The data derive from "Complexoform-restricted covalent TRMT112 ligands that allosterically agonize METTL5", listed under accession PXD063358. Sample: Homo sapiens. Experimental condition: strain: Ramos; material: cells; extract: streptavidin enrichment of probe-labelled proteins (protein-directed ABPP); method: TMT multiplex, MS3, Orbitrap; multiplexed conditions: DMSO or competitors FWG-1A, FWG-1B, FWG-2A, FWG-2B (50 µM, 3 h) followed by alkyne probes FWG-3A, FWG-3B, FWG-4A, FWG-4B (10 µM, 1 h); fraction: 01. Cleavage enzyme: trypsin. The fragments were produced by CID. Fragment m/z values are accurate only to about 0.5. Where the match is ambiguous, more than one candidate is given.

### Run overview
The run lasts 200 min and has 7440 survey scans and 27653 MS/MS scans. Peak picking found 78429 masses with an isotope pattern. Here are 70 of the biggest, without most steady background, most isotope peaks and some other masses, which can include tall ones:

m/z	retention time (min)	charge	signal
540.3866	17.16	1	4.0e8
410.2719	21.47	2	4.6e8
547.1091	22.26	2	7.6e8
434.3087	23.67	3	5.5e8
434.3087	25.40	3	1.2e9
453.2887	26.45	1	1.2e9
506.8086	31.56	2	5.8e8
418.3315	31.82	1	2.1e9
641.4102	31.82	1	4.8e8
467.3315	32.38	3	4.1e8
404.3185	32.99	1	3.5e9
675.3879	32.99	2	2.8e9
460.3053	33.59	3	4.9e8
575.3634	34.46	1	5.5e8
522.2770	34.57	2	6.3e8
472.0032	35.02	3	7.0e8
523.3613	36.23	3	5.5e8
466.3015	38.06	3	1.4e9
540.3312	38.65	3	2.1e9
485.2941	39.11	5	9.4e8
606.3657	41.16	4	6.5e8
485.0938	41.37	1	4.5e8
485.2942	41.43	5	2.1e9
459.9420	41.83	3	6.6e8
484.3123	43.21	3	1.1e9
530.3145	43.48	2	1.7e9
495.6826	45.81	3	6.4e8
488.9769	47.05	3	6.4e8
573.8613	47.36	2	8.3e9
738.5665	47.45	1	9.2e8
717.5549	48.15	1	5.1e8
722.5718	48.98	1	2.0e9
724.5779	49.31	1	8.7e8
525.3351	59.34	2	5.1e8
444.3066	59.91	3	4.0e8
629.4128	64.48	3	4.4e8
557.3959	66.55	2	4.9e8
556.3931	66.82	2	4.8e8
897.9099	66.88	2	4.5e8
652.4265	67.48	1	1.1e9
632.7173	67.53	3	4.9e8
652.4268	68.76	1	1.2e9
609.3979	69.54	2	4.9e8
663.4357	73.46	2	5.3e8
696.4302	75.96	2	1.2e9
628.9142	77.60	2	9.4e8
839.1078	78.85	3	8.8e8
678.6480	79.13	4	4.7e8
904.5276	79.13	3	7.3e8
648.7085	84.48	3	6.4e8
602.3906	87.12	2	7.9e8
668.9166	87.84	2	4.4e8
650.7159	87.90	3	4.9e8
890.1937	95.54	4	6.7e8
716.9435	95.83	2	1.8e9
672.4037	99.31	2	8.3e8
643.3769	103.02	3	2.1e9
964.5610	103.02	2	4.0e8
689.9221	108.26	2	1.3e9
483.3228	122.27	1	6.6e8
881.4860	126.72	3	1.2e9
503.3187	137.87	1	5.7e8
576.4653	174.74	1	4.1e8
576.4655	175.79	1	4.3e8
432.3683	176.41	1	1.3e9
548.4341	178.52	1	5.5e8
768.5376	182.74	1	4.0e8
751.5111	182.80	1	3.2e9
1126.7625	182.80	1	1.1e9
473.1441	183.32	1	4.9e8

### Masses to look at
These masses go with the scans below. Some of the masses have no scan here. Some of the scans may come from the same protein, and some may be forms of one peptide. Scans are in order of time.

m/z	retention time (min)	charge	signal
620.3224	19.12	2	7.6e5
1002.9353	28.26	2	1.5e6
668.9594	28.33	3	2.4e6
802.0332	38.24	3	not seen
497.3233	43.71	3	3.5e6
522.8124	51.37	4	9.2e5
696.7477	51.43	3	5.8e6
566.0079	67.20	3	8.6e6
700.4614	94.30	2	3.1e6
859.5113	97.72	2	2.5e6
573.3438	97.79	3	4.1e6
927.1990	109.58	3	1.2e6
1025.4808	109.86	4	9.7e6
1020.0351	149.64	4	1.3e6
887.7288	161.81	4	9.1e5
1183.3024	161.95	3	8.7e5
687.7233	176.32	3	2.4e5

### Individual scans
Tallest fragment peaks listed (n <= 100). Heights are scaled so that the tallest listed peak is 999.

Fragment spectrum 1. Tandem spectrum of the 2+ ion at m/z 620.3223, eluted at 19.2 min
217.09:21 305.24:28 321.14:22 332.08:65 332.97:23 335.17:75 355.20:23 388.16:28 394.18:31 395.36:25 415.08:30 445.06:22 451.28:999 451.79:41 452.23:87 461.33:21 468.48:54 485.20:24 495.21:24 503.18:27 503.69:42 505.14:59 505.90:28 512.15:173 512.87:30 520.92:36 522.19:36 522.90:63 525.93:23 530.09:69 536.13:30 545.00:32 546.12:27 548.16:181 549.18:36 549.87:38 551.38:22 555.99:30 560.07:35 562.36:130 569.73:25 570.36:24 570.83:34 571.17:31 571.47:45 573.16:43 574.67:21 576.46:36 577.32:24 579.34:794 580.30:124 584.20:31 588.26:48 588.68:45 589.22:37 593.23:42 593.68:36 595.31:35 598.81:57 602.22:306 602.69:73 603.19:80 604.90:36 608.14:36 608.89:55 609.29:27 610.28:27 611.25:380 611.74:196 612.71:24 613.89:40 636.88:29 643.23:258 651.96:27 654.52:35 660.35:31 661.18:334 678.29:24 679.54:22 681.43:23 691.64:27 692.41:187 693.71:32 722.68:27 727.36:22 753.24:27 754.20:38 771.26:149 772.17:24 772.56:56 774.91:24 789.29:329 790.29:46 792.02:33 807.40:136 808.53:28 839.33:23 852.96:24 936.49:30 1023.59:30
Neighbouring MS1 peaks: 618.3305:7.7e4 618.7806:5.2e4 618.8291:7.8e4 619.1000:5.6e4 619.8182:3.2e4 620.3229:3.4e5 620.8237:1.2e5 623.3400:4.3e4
Peak labels:
y(1)	451.28
y(2)	579.34
precursor-H2O 2+	611.25
b(6)	661.18
b(7)	789.29
b(6)-H2O	643.23
y(3)	692.41
b(5)	548.16
y(6) 2+	512.15
b(7)-H2O	771.26
y(4)	807.40
y(2)-NH3	562.36
y(2) isotope	580.30
b(7) isotope	790.29
b(5) isotope	549.18
b(4)-H2O	415.08
y(5)	936.49
y(6)	1023.59
y(4) isotope	808.53
b(2)	217.09
Interpretation: TDSEDLQK(tmtpro) (high, 99%)
From: Prolyl endopeptidase-like (PREPL, Q4J6C6)

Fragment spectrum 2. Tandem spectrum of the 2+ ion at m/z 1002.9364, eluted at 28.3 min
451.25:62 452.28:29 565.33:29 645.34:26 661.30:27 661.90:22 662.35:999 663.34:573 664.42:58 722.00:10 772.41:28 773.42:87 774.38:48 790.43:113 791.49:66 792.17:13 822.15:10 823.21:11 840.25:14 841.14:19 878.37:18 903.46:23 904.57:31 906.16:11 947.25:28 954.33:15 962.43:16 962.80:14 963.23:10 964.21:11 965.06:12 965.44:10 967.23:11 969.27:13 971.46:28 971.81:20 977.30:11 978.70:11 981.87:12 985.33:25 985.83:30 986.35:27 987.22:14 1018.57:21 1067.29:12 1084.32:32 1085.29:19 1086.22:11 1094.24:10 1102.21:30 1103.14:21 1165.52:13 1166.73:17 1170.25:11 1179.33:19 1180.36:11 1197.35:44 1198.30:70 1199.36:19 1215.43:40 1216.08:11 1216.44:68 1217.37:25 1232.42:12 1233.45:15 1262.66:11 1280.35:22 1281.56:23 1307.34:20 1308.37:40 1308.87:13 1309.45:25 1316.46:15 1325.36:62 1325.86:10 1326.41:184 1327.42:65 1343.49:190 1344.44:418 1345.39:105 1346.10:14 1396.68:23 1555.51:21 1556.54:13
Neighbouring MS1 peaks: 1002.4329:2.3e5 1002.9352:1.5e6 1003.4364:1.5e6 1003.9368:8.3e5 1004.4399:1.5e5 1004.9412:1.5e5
Peak labels:
y(3)	662.35
y(3) isotope	663.34
b(11)	1343.49
b(11)-NH3	1326.41
y(4)	790.43
y(4)-NH3	773.42
b(10)-NH3	1198.30
y(4) isotope	791.49
b(11)-NH3 isotope	1327.42
y(1)	451.25
b(11)-H2O	1325.36
y(4)-NH3 isotope	774.38
b(10)-H2O	1197.35
b(10)	1215.43
b(9)-H2O	1084.32
b(9)	1102.21
y(2)	565.33
y(4)-H2O	772.41
y(3)-NH3	645.34
y(5)	903.46
y(6)	1018.57
b(9) isotope	1103.14
b(9)-H2O isotope	1085.29
b(10)-NH3 isotope	1199.36
Interpretation: SYEDDDDM(ox)DLQPNK(tmtpro) (high, 99%)
From: Mini-chromosome maintenance complex-binding protein (MCMBP, Q9BTE3)

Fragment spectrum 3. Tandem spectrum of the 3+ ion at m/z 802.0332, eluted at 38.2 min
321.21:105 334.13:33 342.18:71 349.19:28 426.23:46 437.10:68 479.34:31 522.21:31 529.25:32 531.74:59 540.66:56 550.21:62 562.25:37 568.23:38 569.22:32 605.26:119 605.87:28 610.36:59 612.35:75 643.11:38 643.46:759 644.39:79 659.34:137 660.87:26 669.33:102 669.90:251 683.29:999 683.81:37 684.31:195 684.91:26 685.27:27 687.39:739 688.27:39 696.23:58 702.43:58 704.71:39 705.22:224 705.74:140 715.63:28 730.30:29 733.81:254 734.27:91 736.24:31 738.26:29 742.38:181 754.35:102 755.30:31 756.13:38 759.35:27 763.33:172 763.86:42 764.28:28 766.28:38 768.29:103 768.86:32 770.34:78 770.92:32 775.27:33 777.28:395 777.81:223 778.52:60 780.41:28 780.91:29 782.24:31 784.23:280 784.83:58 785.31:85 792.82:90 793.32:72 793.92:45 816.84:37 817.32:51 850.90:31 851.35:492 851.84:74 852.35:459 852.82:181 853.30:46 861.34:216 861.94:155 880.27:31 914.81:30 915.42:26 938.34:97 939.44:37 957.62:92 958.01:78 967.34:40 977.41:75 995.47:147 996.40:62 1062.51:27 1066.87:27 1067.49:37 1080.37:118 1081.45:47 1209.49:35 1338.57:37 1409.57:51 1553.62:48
Peak labels:
y(6)	683.29
y(8)	851.35
b(12) 2+	777.28
b(11) 2+	733.81
b(9) 2+	669.90
b(10) 2+	705.22
b(14) 2+	861.34
b(14)-H2O 2+ or b(14)-NH3 2+	852.82
y(15) 2+	763.33
y(10)	995.47
b(8) 2+	605.26
b(7)	1080.37
b(12)-H2O 2+	768.29
y(7)	754.35
y(9) or b(16) 2+	938.34
y(10) isotope	996.40
b(10)	1409.57
b(12)	1553.62
b(7) isotope	1081.45
b(6)	967.34
y(5)-H2O	568.23
b(9)	1338.57
b(8)	1209.49
y(4)	529.25
y(7) isotope	755.30
b(5)	880.27
b(7)-H2O	1062.51
Interpretation: (tmtpro)-SEDEDSLEEAGSPAPGPC(cam)PR (high, 99%)
From: Kelch domain-containing protein 4 (KLHDC4, Q8TBB5)

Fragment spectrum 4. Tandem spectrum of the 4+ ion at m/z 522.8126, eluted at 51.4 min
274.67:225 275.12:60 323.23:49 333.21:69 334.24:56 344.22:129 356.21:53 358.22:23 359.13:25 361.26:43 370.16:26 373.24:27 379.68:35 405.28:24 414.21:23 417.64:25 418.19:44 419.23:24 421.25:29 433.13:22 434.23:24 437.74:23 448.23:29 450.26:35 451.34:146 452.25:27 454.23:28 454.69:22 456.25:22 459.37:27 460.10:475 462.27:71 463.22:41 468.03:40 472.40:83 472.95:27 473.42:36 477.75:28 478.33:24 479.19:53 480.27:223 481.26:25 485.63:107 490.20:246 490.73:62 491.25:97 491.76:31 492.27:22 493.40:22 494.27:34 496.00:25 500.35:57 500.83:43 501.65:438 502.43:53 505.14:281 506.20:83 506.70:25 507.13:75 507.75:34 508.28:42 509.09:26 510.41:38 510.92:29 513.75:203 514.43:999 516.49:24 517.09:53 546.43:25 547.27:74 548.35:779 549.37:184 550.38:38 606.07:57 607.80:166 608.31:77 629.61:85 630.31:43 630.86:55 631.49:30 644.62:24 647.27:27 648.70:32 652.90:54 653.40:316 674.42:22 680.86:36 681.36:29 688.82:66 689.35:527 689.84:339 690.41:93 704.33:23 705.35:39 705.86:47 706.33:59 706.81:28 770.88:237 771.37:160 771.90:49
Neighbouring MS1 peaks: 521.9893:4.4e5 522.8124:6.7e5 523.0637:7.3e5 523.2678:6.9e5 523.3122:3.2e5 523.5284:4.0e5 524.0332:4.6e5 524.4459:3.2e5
Peak labels:
y(2)	548.35
b(6) 2+	689.35
y(5) 2+	501.65
b(7) 2+	770.88
y(2) 2+	274.67
y(2) isotope	549.37
b(5) 2+	607.80
y(1)	451.34
y(1) isotope	452.25
Interpretation: (tmtpro)-K(tmtpro)YVSQYYPK(tmtpro) (high, 98%)
From: Heterochromatin protein 1-binding protein 3 (HP1BP3, Q5SSJ5)

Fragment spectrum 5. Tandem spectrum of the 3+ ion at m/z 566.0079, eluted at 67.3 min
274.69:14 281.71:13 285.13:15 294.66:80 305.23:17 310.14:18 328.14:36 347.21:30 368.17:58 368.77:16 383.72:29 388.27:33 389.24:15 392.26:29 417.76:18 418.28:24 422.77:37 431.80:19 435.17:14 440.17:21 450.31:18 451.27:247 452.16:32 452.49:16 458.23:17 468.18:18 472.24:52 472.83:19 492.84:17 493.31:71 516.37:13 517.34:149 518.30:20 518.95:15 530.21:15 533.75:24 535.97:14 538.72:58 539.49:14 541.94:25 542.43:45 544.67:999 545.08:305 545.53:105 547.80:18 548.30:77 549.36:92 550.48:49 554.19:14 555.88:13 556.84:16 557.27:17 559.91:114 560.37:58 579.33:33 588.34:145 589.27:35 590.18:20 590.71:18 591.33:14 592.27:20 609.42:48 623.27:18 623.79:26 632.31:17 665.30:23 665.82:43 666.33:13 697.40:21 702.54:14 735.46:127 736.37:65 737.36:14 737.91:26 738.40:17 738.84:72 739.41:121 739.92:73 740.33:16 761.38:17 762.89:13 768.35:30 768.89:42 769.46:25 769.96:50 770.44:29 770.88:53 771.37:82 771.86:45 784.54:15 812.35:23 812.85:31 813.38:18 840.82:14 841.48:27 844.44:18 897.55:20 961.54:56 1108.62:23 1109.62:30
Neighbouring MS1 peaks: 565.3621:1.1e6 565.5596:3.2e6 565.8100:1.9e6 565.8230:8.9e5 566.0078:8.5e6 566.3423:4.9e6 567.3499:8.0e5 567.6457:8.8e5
Peak labels:
y(1)	451.27
b(2)	517.34
y(2)	588.34
y(3)	735.46
precursor-H2O 3+	559.91
y(3) isotope	736.37
b(6)	961.54
y(2) isotope	589.27
y(1) isotope	452.16
y(6) 2+	541.94
b(1)	418.28
b(7)	1108.62
b(2) isotope	518.30
Interpretation: (tmtpro)-LVPM(ox)TVFHK(tmtpro) (high, 99%)
From: Prolyl endopeptidase-like (PREPL, Q4J6C6)

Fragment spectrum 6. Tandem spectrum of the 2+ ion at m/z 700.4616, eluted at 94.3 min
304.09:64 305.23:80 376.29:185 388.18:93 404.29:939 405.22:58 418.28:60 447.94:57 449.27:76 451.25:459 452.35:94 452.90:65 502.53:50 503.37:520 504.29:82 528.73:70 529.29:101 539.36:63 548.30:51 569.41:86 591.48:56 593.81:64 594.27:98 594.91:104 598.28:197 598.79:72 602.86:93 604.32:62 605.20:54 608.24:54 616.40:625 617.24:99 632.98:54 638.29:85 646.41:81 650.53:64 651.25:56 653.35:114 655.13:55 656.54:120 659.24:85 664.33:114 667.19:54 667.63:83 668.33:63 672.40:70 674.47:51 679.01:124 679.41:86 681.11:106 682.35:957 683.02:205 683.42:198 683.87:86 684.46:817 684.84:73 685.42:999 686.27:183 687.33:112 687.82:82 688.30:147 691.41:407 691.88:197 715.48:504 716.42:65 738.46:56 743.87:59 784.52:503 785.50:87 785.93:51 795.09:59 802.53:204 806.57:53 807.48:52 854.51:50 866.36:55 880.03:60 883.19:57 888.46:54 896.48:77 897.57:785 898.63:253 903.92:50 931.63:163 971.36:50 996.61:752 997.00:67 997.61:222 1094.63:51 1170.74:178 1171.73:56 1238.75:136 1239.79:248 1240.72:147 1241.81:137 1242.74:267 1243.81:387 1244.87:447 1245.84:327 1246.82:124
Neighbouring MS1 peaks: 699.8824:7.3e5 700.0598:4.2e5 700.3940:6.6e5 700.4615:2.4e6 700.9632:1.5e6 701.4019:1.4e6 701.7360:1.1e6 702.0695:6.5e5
Peak labels:
y(3)	685.42
b(1)	404.29
y(5)	897.57
y(6)	996.61
b(3)	616.40
b(2)	503.37
b(4)	715.48
y(4)	784.52
y(1)	451.25
precursor-H2O 2+	691.41
y(5) isotope	898.63
b(5)	802.53
y(2)	598.28
a(1)	376.29
y(3) isotope	686.27
b(6)-H2O	931.63
b(3) isotope	617.24
y(1) isotope	452.35
y(4) isotope	785.50
b(2) isotope	504.29
y(5) 2+	449.27
b(4) isotope	716.42
y(3)-NH3	668.33
b(1) isotope	405.22
Interpretation: (tmtpro)-VVLVSFK(tmtpro) (high, 99%)
From: Ceramide-1-phosphate transfer protein (CPTP, Q5TA50)

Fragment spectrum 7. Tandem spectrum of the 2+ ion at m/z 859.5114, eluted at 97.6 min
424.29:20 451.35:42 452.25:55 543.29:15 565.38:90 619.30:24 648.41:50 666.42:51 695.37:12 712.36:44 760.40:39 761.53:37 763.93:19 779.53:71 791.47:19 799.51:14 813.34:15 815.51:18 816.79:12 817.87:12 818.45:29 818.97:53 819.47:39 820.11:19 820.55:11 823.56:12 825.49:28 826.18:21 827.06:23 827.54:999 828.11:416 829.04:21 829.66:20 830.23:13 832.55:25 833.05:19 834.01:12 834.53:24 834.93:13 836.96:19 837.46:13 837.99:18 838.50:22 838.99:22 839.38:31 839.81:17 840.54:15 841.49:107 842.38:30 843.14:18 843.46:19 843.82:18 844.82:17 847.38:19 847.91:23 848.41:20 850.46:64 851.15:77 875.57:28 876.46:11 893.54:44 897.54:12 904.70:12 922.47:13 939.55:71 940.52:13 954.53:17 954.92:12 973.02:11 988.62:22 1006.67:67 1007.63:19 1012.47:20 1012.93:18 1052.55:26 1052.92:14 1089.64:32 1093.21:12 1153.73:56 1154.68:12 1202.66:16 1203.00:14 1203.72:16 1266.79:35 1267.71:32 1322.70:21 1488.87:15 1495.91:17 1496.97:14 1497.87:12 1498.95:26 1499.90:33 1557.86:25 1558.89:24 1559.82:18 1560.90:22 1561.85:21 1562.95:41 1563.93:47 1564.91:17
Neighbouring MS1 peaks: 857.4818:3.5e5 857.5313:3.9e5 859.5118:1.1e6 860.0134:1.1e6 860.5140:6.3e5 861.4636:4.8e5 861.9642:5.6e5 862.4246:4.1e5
Peak labels:
y(2) or b(2)	565.38
y(5)	939.55
b(4)	779.53
b(6)	1006.67
b(1)	452.25
b(3)	666.42
b(3)-H2O	648.41
y(3)	712.36
b(5)	893.54
y(1)	451.35
y(8)	1266.79
b(8)	1267.71
y(4)	825.49
b(5)-H2O	875.57
y(6)	1052.55
b(6)-H2O	988.62
b(6) isotope	1007.63
y(5) isotope	940.52
Interpretation: (tmtpro)-FLTINIM(ox)NK(tmtpro) (high, 99%)
From: Prolyl endopeptidase-like (PREPL, Q4J6C6)

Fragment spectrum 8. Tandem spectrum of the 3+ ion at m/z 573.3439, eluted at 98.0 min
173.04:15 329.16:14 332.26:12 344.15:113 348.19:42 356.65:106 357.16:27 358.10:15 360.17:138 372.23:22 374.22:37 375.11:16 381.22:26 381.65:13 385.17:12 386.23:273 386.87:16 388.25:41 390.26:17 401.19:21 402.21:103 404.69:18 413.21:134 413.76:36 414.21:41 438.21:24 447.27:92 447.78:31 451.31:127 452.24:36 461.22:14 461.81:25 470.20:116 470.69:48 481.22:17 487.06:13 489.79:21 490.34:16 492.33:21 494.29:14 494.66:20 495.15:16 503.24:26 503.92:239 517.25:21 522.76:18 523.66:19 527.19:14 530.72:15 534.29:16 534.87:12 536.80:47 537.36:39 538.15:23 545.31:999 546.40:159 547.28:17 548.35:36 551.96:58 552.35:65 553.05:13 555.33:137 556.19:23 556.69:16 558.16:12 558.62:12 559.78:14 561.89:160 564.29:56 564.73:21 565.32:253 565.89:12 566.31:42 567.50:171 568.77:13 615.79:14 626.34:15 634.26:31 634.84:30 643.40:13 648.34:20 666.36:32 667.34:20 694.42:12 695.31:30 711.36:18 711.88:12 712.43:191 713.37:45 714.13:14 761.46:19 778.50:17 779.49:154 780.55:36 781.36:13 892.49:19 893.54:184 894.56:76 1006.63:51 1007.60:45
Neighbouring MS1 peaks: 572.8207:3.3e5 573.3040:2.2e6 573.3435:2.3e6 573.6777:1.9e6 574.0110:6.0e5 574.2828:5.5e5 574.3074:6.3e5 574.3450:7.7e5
Same neutral mass as scan 7, at another charge and at about the same time. Recurring here: scan 7's b(3), b(4), b(5), b(6), y(1) and y(3).
Peak labels:
y(2) or b(2)	565.32
b(6) 2+	503.92
y(3)	712.43
b(5)	893.54
precursor-H2O 3+	567.50
b(4)	779.49
y(4) 2+	413.21
y(1)	451.31
y(5) 2+	470.20
y(3) 2+	356.65
b(5) 2+	447.27
b(5) isotope	894.56
b(6)	1006.63
y(3) isotope	713.37
a(2)	537.36
b(4) isotope	780.55
b(3)	666.36
Interpretation: (tmtpro)-FLTINIM(ox)NK(tmtpro) (high, 99%)
From: Prolyl endopeptidase-like (PREPL, Q4J6C6)

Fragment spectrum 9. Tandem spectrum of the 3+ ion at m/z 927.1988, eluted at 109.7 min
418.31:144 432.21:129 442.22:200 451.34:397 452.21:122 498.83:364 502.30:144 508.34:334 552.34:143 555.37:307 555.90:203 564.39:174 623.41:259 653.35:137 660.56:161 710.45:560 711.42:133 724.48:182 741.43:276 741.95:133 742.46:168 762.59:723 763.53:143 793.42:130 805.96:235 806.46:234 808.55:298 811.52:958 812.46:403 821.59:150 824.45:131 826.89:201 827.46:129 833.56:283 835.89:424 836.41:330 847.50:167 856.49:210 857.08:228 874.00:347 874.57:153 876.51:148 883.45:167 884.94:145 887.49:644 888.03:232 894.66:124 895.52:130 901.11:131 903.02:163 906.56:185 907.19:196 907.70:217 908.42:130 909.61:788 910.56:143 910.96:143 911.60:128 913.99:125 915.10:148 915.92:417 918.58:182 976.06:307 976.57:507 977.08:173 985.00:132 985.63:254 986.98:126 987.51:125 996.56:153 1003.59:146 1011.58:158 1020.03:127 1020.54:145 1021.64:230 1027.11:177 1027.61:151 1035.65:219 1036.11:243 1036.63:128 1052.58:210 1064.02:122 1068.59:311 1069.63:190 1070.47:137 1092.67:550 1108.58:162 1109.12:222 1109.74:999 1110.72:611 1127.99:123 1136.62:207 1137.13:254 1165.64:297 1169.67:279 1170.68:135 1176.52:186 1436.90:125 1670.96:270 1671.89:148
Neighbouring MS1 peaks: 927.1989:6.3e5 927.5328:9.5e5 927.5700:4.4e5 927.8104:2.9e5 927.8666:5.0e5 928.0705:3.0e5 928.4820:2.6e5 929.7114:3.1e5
Peak labels:
b(7)	1109.74
y(5)	811.52
b(7) isotope	1110.72
y(4)	710.45
b(7)-NH3	1092.67
y(13) 2+	835.89
y(5) isotope	812.46
y(1)	451.34
b(6) 2+	498.83
y(2)	508.34
y(8)	1068.59
b(2)	555.37
b(15)-H2O 2+	976.06
b(19) 2+	1165.64
y(9)	1169.67
y(13)	1670.96
y(3)	623.41
b(11) 2+	805.96
b(16) 2+	1035.65
b(12) 2+	856.49
b(18) 2+	1136.62
y(6)-H2O	906.56
b(9) 2+	660.56
y(7)	1011.58
b(6)	996.56
y(13) isotope	1671.89
b(13) 2+	884.94
b(1)	418.31
y(9) isotope	1170.68
b(10) 2+	741.95
y(4) isotope	711.42
b(15) 2+	985.00
y(5)-H2O	793.42
y(1) isotope	452.21
Interpretation: (tmtpro)-LHSLQLLPIYQTGSLTSDGK(tmtpro) (high, 99%)
From: BLOC-2 complex member HPS3 (HPS3, Q969F9)

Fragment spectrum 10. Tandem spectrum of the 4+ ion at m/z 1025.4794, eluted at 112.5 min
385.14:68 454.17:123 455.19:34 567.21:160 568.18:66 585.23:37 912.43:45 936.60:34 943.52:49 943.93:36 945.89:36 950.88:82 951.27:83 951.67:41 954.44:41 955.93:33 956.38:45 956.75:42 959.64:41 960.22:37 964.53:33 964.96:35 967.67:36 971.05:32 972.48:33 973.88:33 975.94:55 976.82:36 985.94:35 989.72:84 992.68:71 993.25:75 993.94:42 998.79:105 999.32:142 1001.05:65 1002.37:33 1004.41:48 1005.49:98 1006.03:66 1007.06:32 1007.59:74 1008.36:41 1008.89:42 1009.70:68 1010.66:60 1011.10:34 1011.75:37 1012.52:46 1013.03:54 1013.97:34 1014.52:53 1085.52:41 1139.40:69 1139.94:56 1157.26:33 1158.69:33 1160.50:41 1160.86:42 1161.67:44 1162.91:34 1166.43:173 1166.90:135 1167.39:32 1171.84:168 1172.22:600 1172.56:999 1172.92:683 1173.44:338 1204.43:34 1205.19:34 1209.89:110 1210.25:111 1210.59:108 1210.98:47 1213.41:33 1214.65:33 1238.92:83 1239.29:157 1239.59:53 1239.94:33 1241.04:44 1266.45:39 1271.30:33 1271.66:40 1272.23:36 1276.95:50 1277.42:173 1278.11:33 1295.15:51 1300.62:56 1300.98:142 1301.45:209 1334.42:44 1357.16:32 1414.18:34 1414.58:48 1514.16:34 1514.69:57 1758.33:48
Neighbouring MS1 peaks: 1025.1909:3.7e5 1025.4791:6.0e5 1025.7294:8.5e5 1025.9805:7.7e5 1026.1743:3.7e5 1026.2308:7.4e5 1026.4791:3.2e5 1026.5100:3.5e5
Peak labels: no ion series assigned
Interpretation: unknown

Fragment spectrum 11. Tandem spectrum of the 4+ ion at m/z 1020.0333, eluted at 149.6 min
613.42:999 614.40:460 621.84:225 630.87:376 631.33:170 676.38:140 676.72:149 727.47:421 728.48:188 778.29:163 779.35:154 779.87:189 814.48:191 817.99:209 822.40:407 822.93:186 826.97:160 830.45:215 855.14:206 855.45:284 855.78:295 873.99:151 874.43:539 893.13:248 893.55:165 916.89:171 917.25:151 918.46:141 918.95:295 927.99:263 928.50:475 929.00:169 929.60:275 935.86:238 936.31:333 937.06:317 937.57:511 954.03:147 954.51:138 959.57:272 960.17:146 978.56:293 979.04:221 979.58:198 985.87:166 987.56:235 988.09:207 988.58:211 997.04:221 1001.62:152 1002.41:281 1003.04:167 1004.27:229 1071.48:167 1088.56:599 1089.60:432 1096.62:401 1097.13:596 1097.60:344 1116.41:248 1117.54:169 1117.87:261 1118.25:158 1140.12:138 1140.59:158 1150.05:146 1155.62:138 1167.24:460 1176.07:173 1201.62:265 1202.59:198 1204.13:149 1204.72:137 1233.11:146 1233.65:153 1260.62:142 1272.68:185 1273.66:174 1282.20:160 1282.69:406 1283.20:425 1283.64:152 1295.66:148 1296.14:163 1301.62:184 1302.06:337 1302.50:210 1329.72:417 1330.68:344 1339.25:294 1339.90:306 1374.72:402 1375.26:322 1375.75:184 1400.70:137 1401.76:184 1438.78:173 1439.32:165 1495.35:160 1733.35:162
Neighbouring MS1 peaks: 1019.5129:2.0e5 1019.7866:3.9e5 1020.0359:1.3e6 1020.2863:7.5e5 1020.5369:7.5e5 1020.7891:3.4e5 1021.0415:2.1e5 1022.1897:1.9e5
Peak labels:
y(5)	613.42
y(9)	1088.56
b(18) 2+	1097.13
b(15) 2+	937.57
y(8)	928.50
y(5) isotope	614.40
b(20)-H2O 2+	1167.24
y(9) isotope	1089.60
y(6)	727.47
y(12)	1329.72
b(23) 2+	1282.69
b(25) 2+	1374.72
y(12) isotope	1330.68
b(24) 2+	1339.25
y(10)	1201.62
b(13) 2+	830.45
b(16) 2+	988.09
y(10) isotope	1202.59
y(7)	814.48
y(6) isotope	728.48
y(11)	1272.68
y(11) isotope	1273.66
b(27) 2+	1438.78
b(20) 2+	1176.07
b(9) 2+	631.33
b(28) 2+	1495.35
b(19) 2+	1140.59
b(22) 2+	1233.11
y(13)	1400.70
b(21) 2+	1204.72
Interpretation: (tmtpro)-TLHGQ(deam)GFSQPSLTTLTAFSAGGVLAGALC(cam)NSNPELVR (low, 40%); else (tmtpro)-TLHGQGFSQ(deam)PSLTTLTAFSAGGVLAGALC(cam)NSNPELVR (very low, 35%)
From: Prolyl endopeptidase-like (PREPL, Q4J6C6), if the peptide is right

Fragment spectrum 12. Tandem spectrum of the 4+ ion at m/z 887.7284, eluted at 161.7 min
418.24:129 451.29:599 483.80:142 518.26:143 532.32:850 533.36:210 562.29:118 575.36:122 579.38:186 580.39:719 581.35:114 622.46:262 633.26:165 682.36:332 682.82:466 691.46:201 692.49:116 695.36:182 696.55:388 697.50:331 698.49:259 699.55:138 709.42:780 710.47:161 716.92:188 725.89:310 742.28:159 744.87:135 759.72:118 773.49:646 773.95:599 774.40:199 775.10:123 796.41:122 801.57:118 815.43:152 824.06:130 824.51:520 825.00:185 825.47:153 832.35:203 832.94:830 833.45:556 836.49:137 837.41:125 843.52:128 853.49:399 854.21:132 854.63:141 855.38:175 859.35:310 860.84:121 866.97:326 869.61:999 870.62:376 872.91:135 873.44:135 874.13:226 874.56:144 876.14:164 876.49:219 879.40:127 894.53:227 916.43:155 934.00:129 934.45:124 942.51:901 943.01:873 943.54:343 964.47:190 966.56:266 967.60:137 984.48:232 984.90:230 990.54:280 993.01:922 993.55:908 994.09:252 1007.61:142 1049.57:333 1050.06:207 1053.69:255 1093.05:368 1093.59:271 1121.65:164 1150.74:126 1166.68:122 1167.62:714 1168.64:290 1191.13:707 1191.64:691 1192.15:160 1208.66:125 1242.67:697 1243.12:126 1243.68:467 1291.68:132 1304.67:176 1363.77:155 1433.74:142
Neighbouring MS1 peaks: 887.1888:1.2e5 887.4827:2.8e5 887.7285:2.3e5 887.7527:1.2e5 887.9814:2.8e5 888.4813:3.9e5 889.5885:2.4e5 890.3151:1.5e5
Peak labels:
y(15) 2+	993.01
y(14) 2+	942.51
b(14) 2+	832.94
y(3) or b(4)	709.42
y(2)	580.39
b(9)	1167.62
y(19) 2+	1191.13
y(1)	451.29
b(6)	853.49
y(17) 2+ or b(18) 2+	1093.05
y(16) 2+	1049.57
b(9) isotope	1168.64
y(6)-NH3	990.54
b(7)	966.56
b(3)	622.46
b(8)	1053.69
y(5)	894.53
y(5)-H2O	876.49
b(4)-H2O or y(3)-H2O	691.46
y(7)	1121.65
b(11)	1363.77
y(6)	1007.61
b(12)-NH3	1433.74
b(7) isotope	967.60
y(21) 2+	1291.68
y(8)	1208.66
b(5)	796.41
y(2) isotope	581.35
Interpretation: (tmtpro)-FGLSSGLSNPVSLTPFQFGVSNLGQEEK(tmtpro) (high, 99%)
From: Nuclear pore complex protein Nup153 (NUP153, P49790)

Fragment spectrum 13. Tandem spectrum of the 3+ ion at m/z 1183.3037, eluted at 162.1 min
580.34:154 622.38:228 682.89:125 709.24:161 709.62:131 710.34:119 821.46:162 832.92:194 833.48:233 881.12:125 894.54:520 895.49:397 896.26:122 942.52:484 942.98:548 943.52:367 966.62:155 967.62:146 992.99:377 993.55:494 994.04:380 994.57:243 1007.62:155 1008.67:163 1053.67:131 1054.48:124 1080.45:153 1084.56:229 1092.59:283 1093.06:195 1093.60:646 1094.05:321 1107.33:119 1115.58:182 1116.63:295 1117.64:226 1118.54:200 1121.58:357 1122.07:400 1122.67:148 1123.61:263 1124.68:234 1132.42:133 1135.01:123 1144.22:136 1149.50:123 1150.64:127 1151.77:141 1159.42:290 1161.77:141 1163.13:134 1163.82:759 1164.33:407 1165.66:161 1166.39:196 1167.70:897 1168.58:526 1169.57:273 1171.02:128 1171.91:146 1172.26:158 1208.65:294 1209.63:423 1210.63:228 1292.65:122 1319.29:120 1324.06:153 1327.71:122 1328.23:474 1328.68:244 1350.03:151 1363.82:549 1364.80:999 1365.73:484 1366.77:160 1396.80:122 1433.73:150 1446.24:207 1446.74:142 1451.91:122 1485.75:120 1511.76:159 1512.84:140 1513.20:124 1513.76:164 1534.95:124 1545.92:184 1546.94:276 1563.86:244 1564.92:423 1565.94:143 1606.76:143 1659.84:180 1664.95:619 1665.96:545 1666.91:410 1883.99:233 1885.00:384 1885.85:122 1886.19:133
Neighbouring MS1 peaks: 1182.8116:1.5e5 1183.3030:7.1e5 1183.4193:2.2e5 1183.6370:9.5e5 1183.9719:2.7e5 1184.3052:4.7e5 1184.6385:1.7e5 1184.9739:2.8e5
The same neutral mass as scan 12, in a different charge state and at about the same time. Recurring here: scan 12's b(11), y(2), y(5), y(6), y(7), y(8), y(14) 2+ and y(15) 2+.
Peak labels:
y(10)	1364.80
b(9)	1167.70
b(14)	1664.95
b(11)	1363.82
y(14) 2+	942.98
b(14) isotope	1665.96
b(9) isotope	1168.58
y(5)	894.54
y(10) isotope	1365.73
y(15) 2+	992.99
y(7)	1121.58
y(8)	1208.65
b(13)-NH3	1546.94
b(13)	1563.86
y(14)	1883.99
b(3)	622.38
y(17) 2+ or b(18) 2+	1093.06
b(13)-H2O	1545.92
y(11)	1511.76
y(6)	1007.62
b(7)	966.62
y(2)	580.34
b(20)-H2O 2+	1161.77
y(11) isotope	1512.84
b(8)	1053.67
b(4) or y(3)	709.62
b(20) 2+	1171.02
b(9)-NH3	1150.64
b(23) 2+	1327.71
Interpretation: (tmtpro)-FGLSSGLSNPVSLTPFQFGVSNLGQEEK(tmtpro) (high, 99%)
From: Nuclear pore complex protein Nup153 (NUP153, P49790)

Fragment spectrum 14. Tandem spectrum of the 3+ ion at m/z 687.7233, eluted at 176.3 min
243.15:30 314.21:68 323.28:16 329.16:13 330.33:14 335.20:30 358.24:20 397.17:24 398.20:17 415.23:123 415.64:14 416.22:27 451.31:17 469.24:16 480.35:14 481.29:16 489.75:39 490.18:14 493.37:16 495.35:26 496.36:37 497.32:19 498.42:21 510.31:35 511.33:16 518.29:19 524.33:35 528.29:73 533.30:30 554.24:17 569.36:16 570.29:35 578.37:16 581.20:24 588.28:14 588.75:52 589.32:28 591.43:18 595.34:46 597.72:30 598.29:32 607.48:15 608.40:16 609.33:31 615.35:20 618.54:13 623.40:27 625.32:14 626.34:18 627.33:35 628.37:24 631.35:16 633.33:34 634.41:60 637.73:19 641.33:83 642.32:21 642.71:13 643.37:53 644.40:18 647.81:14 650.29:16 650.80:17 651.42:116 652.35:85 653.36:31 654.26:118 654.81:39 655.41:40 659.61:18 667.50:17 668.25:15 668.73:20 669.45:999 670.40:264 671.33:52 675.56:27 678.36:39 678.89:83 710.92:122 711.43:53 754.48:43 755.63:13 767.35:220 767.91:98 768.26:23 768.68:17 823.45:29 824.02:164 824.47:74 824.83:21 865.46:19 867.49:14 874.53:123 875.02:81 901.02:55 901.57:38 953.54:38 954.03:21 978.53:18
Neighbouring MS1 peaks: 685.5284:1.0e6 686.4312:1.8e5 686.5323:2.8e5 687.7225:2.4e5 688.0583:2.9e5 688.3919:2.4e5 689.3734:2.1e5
Peak labels:
b(11) 2+	767.35
b(12) 2+	824.02
y(4)	415.23
b(13) 2+	874.53
b(10) 2+	710.92
b(9) 2+	654.26
y(6)	641.33
y(5)	528.29
y(3)	314.21
y(12) 2+	634.41
y(7)	754.48
b(15) 2+	953.54
y(5)-H2O	510.31
y(2)	243.15
y(6)-H2O	623.40
y(4)-H2O	397.17
y(6) isotope	642.32
y(5)-H2O isotope	511.33
y(7) isotope	755.63
Interpretation: (tmtpro)-NVFEALSELIILTASH (fairly high, 90%)
From: Lanosterol 14-alpha demethylase (CYP51A1, Q16850)

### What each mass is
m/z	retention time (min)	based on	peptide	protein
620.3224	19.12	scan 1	TDSEDLQK(tmtpro)	PREPL
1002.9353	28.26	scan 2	SYEDDDDM(ox)DLQPNK(tmtpro)	MCMBP
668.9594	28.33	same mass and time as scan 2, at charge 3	SYEDDDDM(ox)DLQPNK(tmtpro)	MCMBP
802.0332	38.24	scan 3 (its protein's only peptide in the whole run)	(tmtpro)-SEDEDSLEEAGSPAPGPC(cam)PR	KLHDC4 (rests on one peptide)
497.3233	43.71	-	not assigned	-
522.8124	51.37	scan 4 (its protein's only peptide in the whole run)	(tmtpro)-K(tmtpro)YVSQYYPK(tmtpro)	HP1BP3 (rests on one peptide)
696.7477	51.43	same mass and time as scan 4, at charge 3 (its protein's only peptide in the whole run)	(tmtpro)-K(tmtpro)YVSQYYPK(tmtpro)	HP1BP3 (rests on one peptide)
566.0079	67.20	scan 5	(tmtpro)-LVPM(ox)TVFHK(tmtpro)	PREPL
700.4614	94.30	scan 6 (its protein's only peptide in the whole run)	(tmtpro)-VVLVSFK(tmtpro)	CPTP (rests on one peptide)
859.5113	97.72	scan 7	(tmtpro)-FLTINIM(ox)NK(tmtpro)	PREPL
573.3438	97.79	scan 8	(tmtpro)-FLTINIM(ox)NK(tmtpro)	PREPL
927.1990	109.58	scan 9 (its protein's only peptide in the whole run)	(tmtpro)-LHSLQLLPIYQTGSLTSDGK(tmtpro)	HPS3 (rests on one peptide)
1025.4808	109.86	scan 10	not assigned	-
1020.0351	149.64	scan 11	(tmtpro)-TLHGQ(deam)GFSQPSLTTLTAFSAGGVLAGALC(cam)NSNPELVR (only a guess)	PREPL, if the peptide is right
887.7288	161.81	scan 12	(tmtpro)-FGLSSGLSNPVSLTPFQFGVSNLGQEEK(tmtpro)	NUP153
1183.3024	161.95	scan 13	(tmtpro)-FGLSSGLSNPVSLTPFQFGVSNLGQEEK(tmtpro)	NUP153
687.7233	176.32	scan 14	(tmtpro)-NVFEALSELIILTASH	CYP51A1

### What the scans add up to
- Scans 1, 5, 7 and 8: 3 peptides of Prolyl endopeptidase-like (PREPL, Q4J6C6). These scans cover residues 264-272 and 455-471 of its 727 residues. Scan 11 may belong here too.